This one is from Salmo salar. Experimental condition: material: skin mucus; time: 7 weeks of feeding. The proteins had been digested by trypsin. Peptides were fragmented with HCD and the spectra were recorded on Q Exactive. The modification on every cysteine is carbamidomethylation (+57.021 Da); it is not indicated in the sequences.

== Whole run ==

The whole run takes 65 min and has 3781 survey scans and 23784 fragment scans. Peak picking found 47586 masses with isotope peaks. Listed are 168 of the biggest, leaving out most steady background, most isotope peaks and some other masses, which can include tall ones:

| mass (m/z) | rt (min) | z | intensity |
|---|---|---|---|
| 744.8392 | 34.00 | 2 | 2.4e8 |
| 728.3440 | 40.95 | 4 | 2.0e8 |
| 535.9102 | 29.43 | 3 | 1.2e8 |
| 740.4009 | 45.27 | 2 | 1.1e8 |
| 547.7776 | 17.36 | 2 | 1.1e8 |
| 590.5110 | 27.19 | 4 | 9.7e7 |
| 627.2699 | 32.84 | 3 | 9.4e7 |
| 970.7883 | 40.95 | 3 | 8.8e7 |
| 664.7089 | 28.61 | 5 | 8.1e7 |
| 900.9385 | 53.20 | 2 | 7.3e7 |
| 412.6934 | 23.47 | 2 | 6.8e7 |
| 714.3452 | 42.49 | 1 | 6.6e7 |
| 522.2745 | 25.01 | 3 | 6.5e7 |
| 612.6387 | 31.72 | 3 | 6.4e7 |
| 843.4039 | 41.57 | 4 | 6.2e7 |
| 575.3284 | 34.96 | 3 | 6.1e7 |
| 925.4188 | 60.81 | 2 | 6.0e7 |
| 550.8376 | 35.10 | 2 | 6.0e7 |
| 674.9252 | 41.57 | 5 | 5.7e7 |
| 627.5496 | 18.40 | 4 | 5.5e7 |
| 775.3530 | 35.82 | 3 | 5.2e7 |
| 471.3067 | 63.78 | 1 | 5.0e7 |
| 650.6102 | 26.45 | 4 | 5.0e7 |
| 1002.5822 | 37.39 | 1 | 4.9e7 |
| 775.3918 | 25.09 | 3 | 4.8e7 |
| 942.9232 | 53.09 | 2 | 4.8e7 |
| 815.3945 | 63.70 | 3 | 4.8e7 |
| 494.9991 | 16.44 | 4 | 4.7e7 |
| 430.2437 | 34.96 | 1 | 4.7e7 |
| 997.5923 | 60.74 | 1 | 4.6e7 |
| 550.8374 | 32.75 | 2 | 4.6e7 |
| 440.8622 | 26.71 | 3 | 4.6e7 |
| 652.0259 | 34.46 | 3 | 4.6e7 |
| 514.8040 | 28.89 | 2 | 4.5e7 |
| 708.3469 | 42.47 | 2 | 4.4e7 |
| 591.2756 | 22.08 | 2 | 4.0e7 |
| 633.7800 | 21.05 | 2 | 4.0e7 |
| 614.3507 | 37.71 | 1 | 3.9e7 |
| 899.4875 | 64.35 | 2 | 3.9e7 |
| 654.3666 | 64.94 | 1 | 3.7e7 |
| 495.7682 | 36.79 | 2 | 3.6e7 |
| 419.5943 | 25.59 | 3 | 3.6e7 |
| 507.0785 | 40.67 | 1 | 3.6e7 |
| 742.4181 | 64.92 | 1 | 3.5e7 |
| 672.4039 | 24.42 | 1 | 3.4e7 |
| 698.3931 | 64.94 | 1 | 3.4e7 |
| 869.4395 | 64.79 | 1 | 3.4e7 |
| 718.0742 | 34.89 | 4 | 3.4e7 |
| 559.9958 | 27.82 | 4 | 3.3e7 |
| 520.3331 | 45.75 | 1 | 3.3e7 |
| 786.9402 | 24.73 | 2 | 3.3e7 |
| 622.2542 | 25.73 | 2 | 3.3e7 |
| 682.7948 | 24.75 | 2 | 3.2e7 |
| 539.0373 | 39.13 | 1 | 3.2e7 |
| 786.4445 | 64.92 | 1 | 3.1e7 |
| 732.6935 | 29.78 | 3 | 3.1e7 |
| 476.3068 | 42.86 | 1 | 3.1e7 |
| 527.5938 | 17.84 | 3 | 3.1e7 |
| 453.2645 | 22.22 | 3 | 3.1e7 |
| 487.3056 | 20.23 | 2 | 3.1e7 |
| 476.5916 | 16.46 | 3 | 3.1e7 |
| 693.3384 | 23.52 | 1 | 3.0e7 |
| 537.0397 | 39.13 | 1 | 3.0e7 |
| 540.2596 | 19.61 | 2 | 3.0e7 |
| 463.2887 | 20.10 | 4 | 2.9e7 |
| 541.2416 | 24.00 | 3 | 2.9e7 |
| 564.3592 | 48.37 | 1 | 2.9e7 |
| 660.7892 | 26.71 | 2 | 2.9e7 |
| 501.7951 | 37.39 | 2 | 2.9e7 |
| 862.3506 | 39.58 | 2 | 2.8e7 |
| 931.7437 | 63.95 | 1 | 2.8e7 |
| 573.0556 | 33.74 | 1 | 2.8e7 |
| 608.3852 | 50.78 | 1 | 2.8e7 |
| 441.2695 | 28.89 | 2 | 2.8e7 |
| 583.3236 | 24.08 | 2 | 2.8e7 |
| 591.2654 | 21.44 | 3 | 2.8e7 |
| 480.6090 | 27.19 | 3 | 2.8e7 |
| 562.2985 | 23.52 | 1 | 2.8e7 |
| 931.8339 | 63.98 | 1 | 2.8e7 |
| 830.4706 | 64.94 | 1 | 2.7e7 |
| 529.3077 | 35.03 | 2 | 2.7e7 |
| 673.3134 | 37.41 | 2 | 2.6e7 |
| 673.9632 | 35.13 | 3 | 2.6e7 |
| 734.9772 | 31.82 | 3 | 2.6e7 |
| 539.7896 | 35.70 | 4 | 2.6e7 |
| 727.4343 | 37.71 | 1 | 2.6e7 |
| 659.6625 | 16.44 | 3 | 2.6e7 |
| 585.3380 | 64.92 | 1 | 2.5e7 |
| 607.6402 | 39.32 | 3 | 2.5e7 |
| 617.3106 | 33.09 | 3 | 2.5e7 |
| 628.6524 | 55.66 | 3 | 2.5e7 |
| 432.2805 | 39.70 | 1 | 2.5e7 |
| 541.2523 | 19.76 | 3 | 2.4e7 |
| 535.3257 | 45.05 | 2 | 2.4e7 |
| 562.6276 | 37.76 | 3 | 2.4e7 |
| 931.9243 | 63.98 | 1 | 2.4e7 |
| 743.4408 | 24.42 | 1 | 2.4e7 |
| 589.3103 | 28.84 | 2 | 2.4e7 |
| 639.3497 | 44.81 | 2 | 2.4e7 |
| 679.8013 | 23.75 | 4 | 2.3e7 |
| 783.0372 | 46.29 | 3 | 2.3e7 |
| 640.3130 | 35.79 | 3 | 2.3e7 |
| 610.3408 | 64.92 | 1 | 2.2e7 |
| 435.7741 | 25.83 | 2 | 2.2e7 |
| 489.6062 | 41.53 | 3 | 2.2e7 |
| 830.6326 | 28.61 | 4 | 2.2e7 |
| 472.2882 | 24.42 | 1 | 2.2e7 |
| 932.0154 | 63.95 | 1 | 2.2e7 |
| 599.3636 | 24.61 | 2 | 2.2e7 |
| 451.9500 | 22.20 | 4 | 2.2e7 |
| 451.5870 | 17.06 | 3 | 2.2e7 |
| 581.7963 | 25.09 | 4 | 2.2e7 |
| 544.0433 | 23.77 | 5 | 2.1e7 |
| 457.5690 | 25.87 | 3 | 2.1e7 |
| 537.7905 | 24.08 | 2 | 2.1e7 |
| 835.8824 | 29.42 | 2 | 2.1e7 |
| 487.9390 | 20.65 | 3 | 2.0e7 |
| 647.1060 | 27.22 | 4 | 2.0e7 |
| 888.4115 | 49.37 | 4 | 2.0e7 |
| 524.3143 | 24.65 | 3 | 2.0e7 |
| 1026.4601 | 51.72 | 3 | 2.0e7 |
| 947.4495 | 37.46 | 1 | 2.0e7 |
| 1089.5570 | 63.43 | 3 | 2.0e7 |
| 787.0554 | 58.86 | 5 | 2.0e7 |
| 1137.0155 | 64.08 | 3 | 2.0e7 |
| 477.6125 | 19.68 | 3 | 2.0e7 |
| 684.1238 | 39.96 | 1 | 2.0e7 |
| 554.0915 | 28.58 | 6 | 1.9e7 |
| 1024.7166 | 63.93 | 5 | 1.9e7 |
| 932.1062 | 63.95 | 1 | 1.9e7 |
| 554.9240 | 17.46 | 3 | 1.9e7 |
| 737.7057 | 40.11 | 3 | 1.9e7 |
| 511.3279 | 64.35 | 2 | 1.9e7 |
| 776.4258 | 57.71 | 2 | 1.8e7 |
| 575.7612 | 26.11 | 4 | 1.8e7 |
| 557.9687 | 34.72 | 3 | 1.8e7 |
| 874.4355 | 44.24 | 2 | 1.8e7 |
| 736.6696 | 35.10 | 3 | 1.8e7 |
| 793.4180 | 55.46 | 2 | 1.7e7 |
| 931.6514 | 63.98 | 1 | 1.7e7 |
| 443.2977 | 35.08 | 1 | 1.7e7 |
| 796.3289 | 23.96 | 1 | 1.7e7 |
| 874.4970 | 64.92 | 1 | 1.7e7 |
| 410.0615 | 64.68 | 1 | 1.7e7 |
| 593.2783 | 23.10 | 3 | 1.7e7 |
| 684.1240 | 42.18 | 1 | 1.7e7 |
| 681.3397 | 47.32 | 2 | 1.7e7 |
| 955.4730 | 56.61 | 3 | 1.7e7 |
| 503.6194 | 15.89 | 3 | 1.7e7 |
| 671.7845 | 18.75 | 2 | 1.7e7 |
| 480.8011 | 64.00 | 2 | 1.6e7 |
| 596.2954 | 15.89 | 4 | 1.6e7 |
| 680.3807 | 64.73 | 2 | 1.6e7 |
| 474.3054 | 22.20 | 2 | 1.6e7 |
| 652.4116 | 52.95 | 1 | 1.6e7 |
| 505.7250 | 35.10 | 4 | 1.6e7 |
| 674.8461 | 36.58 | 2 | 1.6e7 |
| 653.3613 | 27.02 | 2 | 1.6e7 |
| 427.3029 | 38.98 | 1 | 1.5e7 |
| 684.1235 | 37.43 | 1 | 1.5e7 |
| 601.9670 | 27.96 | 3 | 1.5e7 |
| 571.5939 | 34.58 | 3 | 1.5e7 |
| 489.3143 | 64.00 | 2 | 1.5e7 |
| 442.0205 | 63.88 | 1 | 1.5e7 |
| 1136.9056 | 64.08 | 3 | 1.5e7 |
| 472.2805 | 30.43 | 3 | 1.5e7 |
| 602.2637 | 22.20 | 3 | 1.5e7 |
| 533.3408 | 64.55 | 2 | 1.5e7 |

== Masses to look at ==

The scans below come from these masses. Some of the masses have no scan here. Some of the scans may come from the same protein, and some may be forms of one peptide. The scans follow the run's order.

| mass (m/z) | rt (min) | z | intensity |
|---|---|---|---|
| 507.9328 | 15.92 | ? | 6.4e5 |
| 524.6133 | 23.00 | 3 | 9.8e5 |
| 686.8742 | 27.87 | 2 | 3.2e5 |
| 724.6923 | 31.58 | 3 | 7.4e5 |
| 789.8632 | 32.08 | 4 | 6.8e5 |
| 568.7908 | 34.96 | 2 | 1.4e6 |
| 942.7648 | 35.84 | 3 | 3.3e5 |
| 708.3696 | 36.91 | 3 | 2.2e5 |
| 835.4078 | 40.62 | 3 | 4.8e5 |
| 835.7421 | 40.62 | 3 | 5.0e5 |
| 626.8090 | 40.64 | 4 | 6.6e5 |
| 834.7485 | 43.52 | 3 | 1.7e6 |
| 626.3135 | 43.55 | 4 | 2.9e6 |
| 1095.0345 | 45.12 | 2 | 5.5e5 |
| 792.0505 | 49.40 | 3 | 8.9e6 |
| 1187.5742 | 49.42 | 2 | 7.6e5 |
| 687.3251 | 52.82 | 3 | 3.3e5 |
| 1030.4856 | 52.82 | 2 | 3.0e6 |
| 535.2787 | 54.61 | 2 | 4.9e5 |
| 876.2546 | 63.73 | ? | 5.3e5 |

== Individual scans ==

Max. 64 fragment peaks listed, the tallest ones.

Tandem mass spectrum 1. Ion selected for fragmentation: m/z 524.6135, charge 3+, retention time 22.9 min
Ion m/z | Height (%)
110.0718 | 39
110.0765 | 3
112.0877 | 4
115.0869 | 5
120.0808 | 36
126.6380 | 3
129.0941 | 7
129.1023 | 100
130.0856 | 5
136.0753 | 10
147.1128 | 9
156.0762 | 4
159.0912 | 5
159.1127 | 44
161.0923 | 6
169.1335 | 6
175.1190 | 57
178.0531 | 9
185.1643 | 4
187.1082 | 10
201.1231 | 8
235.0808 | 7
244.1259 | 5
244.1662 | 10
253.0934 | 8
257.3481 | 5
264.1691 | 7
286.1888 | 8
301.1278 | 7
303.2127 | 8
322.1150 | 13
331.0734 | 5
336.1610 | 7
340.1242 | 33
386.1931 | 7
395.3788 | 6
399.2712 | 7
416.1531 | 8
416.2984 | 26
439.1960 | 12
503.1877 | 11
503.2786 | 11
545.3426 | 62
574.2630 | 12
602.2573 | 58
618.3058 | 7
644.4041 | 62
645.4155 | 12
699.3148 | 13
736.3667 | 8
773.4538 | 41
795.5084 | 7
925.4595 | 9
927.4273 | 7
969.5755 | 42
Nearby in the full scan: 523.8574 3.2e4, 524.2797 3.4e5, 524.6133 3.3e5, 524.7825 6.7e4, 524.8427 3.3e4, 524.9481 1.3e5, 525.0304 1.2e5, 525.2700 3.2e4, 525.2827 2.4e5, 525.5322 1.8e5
Peptide matches: {"VSDHYPVEVELKR picked at isotope +1": "firm, 99%"}
From: Deoxyribonuclease (LOC106599407, A0ABM3DRJ2)
Explained peaks: 545.34 y4, 644.40 y5, 602.26 b5, 175.12 y1, 159.11 a2, 969.58 y8, 773.45 y6, 110.07 immonium H, 340.12 internal-SDH, 416.30 y3, 322.12 internal-SDH-H2O, 699.31 b6, 439.20 b4, 574.26 a5, 503.19 internal-SDHY, 136.08 immonium Y, 187.11 b2, 286.19 y2-NH3, 303.21 y2, 253.09 internal-DH, 399.27 y3-NH3, 927.43 b8, 301.13 internal-HY, 264.17 y4-H2O++, 112.09 immonium R-NH3

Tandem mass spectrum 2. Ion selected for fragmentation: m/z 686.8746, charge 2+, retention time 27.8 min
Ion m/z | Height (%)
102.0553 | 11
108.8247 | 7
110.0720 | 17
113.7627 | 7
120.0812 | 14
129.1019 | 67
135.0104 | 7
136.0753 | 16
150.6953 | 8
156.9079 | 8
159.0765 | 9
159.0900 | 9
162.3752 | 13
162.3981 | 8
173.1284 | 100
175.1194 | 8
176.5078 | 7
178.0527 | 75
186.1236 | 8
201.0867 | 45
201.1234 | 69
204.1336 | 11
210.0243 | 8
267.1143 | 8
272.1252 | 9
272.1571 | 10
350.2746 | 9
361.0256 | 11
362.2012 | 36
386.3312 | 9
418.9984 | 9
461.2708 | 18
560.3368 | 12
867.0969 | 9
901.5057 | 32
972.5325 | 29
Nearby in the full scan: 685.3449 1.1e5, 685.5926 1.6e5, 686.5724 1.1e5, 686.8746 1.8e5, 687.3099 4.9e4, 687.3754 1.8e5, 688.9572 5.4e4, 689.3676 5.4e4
Peptide matches: {"SIAEAGANVVVTGGK": "firm, 99%"}
From: T-complex protein 1 subunit theta (cct8, A0ABM3CDY5)
Explained peaks: 173.13 a2, 201.12 b2, 129.10 y1-H2O, 201.09 internal-AE, 362.20 y4, 901.51 y10, 972.53 y11, 461.27 y5, 560.34 y6, 102.06 immonium E, 204.13 y2, 272.16 b3, 272.13 internal-AEA, 159.08 internal-TG, 186.12 y2-H2O

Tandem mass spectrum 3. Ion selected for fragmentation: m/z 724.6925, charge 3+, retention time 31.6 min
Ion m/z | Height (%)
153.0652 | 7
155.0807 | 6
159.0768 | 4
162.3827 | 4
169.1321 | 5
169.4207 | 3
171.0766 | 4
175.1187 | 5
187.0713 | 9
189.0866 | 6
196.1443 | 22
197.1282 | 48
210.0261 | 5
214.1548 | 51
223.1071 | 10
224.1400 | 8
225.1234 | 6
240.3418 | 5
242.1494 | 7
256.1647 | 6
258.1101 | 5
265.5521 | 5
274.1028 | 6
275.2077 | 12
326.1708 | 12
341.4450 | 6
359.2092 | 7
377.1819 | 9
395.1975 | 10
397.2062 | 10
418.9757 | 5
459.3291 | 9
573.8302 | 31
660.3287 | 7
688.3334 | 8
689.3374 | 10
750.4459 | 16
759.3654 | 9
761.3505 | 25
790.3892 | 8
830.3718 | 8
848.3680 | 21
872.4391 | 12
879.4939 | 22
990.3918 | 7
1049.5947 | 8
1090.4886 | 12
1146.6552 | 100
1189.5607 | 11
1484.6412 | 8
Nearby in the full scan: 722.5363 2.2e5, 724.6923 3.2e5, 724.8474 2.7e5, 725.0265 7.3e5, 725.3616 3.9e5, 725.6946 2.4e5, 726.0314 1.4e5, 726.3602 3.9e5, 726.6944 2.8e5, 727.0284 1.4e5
Peptide matches: {"QITSYGESCPGLEQYAIKK": "good, 90%"}
From: T-complex protein 1 subunit theta (cct8, A0ABM3CDY5)
Explained peaks: 1146.66 y10, 214.15 a2, 573.83 y10++, 761.35 b7-H2O, 879.49 y7, 848.37 b8-H2O, 750.45 y6, 275.21 y2, 326.17 b3-NH3, 397.21 internal-PGLE, 187.07 internal-GE, 459.33 y4, 1049.59 y9, 790.39 y14++, 224.14 b2-H2O, 242.15 b2, 189.09 internal-TS, 225.12 b2-NH3, 274.10 internal-GES, 155.08 internal-PG, 258.11 internal-EQ, 171.08 internal-TS-H2O, 159.08 internal-GE-CO
Another precursor seems to contribute: MKVELCSFSGYK, 2+, precursor 724.85. Ions: 359.21 b3, 688.33 y6, 1090.49 y9, 1189.56 y10

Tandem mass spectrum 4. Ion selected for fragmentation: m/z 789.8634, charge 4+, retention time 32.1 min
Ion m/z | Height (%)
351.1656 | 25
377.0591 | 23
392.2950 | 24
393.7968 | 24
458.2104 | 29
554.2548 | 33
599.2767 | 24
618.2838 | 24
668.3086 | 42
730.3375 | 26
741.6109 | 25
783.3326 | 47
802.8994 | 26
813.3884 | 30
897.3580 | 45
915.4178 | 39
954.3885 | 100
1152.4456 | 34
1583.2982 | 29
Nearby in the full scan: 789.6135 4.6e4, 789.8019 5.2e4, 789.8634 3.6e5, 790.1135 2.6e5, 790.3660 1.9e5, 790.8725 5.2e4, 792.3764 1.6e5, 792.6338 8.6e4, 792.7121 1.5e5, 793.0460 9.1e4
Peptide matches: {"SDKNFHWLIKDDVDTTANTGNDNTYDR picked at isotope +1": "tentative, 60%"}
From: Deoxyribonuclease (LOC106599407, A0ABM3DRJ2), if the peptide is right
Explained peaks: 954.39 y8, 783.33 y6, 897.36 y7, 668.31 y5, 915.42 b7, 1152.45 y10-NH3, 554.25 y4, 458.21 b7++

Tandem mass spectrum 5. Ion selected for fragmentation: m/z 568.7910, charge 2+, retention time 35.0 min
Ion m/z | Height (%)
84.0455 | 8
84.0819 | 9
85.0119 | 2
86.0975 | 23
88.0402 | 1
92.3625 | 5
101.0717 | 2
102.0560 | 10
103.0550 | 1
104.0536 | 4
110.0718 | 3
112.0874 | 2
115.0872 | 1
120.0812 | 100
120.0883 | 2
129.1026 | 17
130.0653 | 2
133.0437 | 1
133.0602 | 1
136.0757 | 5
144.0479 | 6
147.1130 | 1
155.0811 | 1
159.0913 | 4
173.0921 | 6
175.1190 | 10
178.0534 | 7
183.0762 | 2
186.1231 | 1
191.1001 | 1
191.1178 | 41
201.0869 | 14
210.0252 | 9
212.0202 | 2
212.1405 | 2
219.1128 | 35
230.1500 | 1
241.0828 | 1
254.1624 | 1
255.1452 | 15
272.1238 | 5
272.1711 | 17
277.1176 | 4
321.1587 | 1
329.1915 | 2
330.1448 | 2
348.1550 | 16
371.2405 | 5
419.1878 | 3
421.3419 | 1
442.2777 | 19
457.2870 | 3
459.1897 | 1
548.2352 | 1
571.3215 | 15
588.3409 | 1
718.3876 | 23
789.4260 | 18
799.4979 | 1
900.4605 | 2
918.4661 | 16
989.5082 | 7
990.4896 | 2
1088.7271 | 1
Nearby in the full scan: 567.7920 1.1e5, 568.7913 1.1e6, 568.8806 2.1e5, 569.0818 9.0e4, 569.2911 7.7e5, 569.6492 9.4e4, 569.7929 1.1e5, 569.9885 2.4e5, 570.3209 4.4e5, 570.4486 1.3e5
Peptide matches: {"FAEAFEAVPR": "firm, 99%"}
From: T-complex protein 1 subunit theta (cct8, A0ABM3CDY5)
Explained peaks: 120.08 immonium F, 191.12 a2, 219.11 b2, 718.39 y6, 442.28 y4, 789.43 y7, 272.17 y2, 918.47 y8, 348.16 b3, 571.32 y5, 255.15 y2-NH3, 201.09 internal-AE, 175.12 y1, 102.06 immonium E, 84.05 immonium E-H2O, 989.51 y9, 173.09 internal-AE-CO, 272.12 internal-AEA, 371.24 y3, 277.12 internal-FE, 419.19 b4, 112.09 immonium R-NH3, 183.08 internal-AE-H2O, 330.14 b3-H2O, 900.46 y8-H2O, 254.16 y2-H2O

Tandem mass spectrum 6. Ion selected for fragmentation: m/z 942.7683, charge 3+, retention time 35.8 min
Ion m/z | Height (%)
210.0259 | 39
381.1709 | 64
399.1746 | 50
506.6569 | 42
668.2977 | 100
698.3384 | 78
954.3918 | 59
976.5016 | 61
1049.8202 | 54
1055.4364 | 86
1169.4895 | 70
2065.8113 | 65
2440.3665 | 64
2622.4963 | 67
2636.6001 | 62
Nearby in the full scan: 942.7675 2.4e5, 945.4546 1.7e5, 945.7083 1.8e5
Peptide matches: {"NFHWLIKDDVDTTANTGNDNTYDR picked at isotope +1": "good, 90%"}
From: Deoxyribonuclease (LOC106599407, A0ABM3DRJ2)
Explained peaks: 668.30 y5, 1055.44 y9, 698.34 b5, 1169.49 y10, 381.17 b3-H2O, 954.39 y8, 399.17 b3

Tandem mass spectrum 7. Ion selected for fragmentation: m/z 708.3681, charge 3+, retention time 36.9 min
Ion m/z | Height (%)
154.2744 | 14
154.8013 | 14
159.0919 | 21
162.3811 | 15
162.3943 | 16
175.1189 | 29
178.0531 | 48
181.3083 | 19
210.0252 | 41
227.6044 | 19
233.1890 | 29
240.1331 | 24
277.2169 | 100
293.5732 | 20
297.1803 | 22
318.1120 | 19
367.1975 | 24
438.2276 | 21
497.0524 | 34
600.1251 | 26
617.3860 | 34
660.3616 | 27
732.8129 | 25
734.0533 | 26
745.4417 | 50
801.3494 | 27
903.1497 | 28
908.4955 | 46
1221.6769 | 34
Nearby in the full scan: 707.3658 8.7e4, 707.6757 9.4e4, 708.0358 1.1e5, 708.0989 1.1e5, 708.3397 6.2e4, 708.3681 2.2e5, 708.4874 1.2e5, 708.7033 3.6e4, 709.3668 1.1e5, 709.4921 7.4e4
Peptide matches: {"VADMALHYANKYQLMVVR picked at isotope +1": "good, 90%"}
From: T-complex protein 1 subunit theta (cct8, A0ABM3CDY5)
Explained peaks: 745.44 y6, 908.50 y7, 1221.68 y10, 617.39 y5, 175.12 y1, 318.11 internal-ADM

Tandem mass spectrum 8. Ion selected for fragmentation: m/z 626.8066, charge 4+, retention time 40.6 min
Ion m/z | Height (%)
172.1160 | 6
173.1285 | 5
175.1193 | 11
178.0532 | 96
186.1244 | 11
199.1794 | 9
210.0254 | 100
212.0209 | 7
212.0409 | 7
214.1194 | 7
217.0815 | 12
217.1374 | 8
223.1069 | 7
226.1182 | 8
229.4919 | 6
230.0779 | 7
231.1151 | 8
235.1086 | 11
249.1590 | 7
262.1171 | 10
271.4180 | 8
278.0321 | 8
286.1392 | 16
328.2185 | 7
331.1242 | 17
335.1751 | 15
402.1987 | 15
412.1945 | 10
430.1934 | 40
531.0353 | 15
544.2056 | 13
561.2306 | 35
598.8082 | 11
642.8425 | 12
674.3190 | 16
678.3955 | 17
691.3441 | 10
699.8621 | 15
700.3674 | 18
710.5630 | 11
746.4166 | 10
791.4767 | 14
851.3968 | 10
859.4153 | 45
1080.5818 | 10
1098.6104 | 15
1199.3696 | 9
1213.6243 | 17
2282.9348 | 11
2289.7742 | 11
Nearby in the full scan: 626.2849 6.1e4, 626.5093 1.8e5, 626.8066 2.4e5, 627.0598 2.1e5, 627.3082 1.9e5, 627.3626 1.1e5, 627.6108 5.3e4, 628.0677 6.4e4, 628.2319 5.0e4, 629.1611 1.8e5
Peptide matches: {"TDNVMILGDFNADGSYLSKKGMK": "firm, 99%"}
From: Deoxyribonuclease (LOC106599407, A0ABM3DRJ2)
Explained peaks: 859.42 y16++, 430.19 b4, 561.23 b5, 700.37 y13++ M+1, 1213.62 y11, 331.12 b3, 678.40 y6, 674.32 b6, 286.14 internal-LGD, 1098.61 y10, 402.20 a4, 699.86 y13++, 335.18 y3, 791.48 y7, 544.21 b5-NH3, 642.84 y12++, 217.08 b2, 598.81 y11-NH3++, 1080.58 y10-H2O, 691.34 y13-NH3++

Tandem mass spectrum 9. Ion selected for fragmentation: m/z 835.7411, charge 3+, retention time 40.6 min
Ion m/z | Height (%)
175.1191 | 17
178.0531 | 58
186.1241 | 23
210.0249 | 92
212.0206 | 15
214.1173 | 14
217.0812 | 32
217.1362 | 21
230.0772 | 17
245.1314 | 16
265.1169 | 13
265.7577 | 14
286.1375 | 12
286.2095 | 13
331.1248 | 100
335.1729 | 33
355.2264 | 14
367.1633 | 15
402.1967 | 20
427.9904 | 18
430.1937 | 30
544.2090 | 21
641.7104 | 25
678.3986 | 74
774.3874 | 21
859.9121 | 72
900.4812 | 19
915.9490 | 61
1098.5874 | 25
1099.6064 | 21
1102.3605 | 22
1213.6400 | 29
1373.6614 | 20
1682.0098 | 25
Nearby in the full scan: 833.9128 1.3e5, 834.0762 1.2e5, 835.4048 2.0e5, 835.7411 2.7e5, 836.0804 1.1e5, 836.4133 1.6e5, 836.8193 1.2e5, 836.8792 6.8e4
Peptide matches: {"TDNVMILGDFNADGSYLSKKGMK picked at isotope +1": "fair, 75%", "TDNVMILGDFN(deam)ADGSYLSKKGMK": "speculative, 15%"}
The 1 Da shift has two readings: isotope or deamidation.
From: Deoxyribonuclease (LOC106599407, A0ABM3DRJ2)
Explained peaks (best match): 331.12 b3, 678.40 y6, 915.95 y17++, 335.17 y3, 217.08 b2, 430.19 b4, 1213.64 y11, 1098.59 y10, 544.21 b5-NH3, 402.20 a4, 286.14 internal-LGD

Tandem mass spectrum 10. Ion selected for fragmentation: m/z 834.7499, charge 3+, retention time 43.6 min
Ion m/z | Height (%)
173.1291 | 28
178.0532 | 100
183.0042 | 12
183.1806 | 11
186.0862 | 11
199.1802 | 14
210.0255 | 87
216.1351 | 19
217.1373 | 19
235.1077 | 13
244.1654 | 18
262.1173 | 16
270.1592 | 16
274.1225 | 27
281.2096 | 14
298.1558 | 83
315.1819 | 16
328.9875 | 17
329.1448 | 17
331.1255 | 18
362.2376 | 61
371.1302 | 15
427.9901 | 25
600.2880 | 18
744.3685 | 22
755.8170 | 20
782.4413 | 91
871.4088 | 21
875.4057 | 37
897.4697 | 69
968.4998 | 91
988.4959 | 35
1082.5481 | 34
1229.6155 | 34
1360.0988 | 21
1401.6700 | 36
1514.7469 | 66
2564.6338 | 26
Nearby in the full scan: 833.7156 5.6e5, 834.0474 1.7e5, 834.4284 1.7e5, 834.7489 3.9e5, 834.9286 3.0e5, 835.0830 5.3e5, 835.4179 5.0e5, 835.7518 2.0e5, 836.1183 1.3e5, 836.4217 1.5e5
Peptide matches: {"WKTDNVMILGDFNADGSYLSKK": "firm, 99%"}
From: Deoxyribonuclease (LOC106599407, A0ABM3DRJ2)
Explained peaks: 782.44 y7, 968.50 y9, 298.16 b2-NH3, 897.47 y8, 1514.75 y14, 362.24 y3, 875.41 b7, 1401.67 y13, 988.50 b8, 1082.55 y10, 1229.62 y11, 744.37 b6, 216.14 internal-SK, 331.13 internal-TDN, 329.14 internal-DNV, 262.12 internal-FN, 315.18 b2, 186.09 internal-NA

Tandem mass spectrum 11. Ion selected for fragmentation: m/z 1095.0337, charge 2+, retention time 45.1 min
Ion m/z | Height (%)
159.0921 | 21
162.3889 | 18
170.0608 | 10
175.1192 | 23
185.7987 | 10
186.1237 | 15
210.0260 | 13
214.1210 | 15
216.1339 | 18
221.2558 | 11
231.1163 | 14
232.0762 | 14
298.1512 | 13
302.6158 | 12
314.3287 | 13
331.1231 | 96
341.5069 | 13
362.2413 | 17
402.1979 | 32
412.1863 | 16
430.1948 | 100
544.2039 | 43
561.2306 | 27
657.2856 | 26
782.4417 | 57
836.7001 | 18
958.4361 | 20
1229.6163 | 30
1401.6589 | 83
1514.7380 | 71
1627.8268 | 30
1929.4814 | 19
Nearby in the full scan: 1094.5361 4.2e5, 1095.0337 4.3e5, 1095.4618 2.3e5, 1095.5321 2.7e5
Peptide matches: {"TDNVMILGDFNADGSYLSKK picked at isotope +1": "good, 90%"}
From: Deoxyribonuclease (LOC106599407, A0ABM3DRJ2)
Explained peaks: 430.19 b4, 331.12 b3, 1401.66 y13, 1514.74 y14, 782.44 y7, 544.20 b5-NH3, 402.20 a4, 1229.62 y11, 1627.83 y15, 561.23 b5, 657.29 b6-NH3, 216.13 internal-SK, 362.24 y3, 412.19 b4-H2O, 231.12 internal-VM

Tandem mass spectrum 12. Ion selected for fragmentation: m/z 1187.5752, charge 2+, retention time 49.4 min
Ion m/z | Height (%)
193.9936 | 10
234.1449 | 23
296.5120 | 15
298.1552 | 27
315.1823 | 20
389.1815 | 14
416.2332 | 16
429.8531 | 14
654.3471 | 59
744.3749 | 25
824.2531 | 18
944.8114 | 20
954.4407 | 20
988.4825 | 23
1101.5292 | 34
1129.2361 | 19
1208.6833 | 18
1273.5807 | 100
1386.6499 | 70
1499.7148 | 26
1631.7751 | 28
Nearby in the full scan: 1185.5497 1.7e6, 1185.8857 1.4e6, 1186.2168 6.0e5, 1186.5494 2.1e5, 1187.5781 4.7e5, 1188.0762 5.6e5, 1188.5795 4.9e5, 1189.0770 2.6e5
Compared with scan 10, the neutral mass is about 128.09 Da lighter. The peaks in common include that scan's b2, b6 and b8. Shifted by that mass: that scan's y3 to 234.14 (y2 here), y7 to 654.35 (y6 here), y10 to 954.44 (y9 here), y11 to 1101.53 (y10 here), y13 to 1273.58 (y12 here).
Peptide matches: {"WKTDNVMILGDFNADGSYLSK": "firm, 99%"}
From: Deoxyribonuclease (LOC106599407, A0ABM3DRJ2)
Explained peaks: 1273.58 y12, 1386.65 y13, 654.35 y6, 1101.53 y10, 298.16 b2-NH3, 1499.71 y14, 744.37 b6, 234.14 y2, 988.48 b8, 954.44 y9, 315.18 b2, 416.23 b3

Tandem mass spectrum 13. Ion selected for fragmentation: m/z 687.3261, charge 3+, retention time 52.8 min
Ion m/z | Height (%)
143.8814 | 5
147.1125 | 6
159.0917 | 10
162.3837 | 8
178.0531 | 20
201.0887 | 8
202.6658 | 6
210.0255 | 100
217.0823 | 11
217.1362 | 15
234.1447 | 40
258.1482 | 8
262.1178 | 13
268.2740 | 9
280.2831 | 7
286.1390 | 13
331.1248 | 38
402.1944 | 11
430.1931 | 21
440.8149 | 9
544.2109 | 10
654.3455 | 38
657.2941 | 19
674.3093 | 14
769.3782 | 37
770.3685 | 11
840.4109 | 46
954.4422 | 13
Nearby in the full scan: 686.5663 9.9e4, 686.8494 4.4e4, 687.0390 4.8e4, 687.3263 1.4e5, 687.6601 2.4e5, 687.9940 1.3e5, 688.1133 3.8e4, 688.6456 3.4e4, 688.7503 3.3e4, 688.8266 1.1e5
Compared with scan 12, the neutral mass is about 314.18 Da lighter. Shared peaks include scan 12's y2, y6 and y9. Shifted by that mass: scan 12's b6 to 430.19 (b4 here), b8 to 674.31 (b6 here).
Peptide matches: {"TDNVMILGDFNADGSYLSK": "firm, 99%"}
From: Deoxyribonuclease (LOC106599407, A0ABM3DRJ2)
Explained peaks: 840.41 y8, 234.14 y2, 654.35 y6, 331.12 b3, 769.38 y7, 430.19 b4, 657.29 b6-NH3, 674.31 b6, 286.14 internal-LGD, 262.12 internal-FN, 954.44 y9, 217.08 b2, 770.37 b7-NH3, 544.21 b5-NH3, 147.11 y1

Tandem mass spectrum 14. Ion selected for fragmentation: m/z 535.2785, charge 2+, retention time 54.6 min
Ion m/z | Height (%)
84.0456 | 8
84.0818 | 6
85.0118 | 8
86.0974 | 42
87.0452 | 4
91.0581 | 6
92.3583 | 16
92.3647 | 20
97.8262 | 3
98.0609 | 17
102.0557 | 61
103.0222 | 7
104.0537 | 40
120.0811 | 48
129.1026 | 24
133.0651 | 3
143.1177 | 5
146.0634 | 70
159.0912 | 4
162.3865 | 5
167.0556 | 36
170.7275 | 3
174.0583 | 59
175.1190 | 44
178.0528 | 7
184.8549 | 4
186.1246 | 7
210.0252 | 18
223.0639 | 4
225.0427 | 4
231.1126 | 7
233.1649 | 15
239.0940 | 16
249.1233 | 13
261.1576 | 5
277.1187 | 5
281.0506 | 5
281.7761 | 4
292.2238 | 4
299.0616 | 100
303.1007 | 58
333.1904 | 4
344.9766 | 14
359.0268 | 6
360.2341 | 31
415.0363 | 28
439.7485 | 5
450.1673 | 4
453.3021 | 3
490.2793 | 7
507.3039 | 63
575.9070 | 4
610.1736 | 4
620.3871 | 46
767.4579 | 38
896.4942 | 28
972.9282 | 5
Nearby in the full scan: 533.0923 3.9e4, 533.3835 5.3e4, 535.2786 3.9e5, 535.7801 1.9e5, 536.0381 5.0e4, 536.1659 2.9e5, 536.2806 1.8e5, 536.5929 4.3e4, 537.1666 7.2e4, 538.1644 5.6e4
Peptide matches: {"(ac)-MEFLFGKR": "firm, 99%"}
From: Charged multivesicular body protein 2a (CHM2A, B9EN65)
Explained peaks: 146.06 a1, 507.30 y4, 102.06 immonium E, 174.06 b1, 303.10 b2, 120.08 immonium F, 620.39 y5, 175.12 y1, 86.10 immonium L/I, 104.05 immonium M, 767.46 y6, 360.23 y3, 896.49 y7, 233.16 internal-FL-CO, 249.12 internal-EF-CO, 84.05 immonium E-H2O, 490.28 y4-NH3, 186.12 internal-GK, 84.08 immonium K-NH3, 277.12 internal-EF, 439.75 y7-H2O++, 261.16 internal-FL, 450.17 b3, 333.19 internal-FGK

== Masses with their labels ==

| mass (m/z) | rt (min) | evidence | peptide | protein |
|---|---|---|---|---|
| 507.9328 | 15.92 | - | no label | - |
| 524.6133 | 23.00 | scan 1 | VSDHYPVEVELKR picked at isotope +1 | Deoxyribonuclease (A0ABM3DRJ2) |
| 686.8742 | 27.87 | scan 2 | SIAEAGANVVVTGGK | cct8 |
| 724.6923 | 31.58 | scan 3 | QITSYGESCPGLEQYAIKK | cct8 |
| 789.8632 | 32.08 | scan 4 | SDKNFHWLIKDDVDTTANTGNDNTYDR picked at isotope +1 (uncertain) | Deoxyribonuclease (A0ABM3DRJ2), if the peptide is right |
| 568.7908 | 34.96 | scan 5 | FAEAFEAVPR | cct8 |
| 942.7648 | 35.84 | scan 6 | NFHWLIKDDVDTTANTGNDNTYDR picked at isotope +1 | Deoxyribonuclease (A0ABM3DRJ2) |
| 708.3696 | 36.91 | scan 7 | VADMALHYANKYQLMVVR picked at isotope +1 | cct8 |
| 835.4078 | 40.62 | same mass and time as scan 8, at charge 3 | TDNVMILGDFNADGSYLSKKGMK | Deoxyribonuclease (A0ABM3DRJ2) |
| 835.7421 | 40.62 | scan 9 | TDNVMILGDFNADGSYLSKKGMK picked at isotope +1 (uncertain) | Deoxyribonuclease (A0ABM3DRJ2) |
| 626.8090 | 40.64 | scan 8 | TDNVMILGDFNADGSYLSKKGMK | Deoxyribonuclease (A0ABM3DRJ2) |
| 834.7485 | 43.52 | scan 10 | WKTDNVMILGDFNADGSYLSKK | Deoxyribonuclease (A0ABM3DRJ2) |
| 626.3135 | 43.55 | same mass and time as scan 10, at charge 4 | WKTDNVMILGDFNADGSYLSKK | Deoxyribonuclease (A0ABM3DRJ2) |
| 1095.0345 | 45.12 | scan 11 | TDNVMILGDFNADGSYLSKK picked at isotope +1 | Deoxyribonuclease (A0ABM3DRJ2) |
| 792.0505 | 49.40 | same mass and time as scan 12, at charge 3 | WKTDNVMILGDFNADGSYLSK | Deoxyribonuclease (A0ABM3DRJ2) |
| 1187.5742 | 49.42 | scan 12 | WKTDNVMILGDFNADGSYLSK | Deoxyribonuclease (A0ABM3DRJ2) |
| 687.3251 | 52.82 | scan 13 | TDNVMILGDFNADGSYLSK | Deoxyribonuclease (A0ABM3DRJ2) |
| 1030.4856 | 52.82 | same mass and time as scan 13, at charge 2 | TDNVMILGDFNADGSYLSK | Deoxyribonuclease (A0ABM3DRJ2) |
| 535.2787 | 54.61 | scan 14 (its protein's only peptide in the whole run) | (ac)-MEFLFGKR | CHM2A (rests on one peptide) |
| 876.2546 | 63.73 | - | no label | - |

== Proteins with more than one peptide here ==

- Scans 1, 6, 8, 9, 10, 11, 12 and 13: 7 peptides of Deoxyribonuclease (LOC106599407, A0ABM3DRJ2). These scans cover residues 158-182, 191-214 and 250-262 of its 274 residues. Scan 4 may belong here too.
- Scans 2, 3, 5 and 7: 4 peptides of T-complex protein 1 subunit theta (cct8, A0ABM3CDY5). These scans cover residues 282-314 and 422-450 of its 557 residues.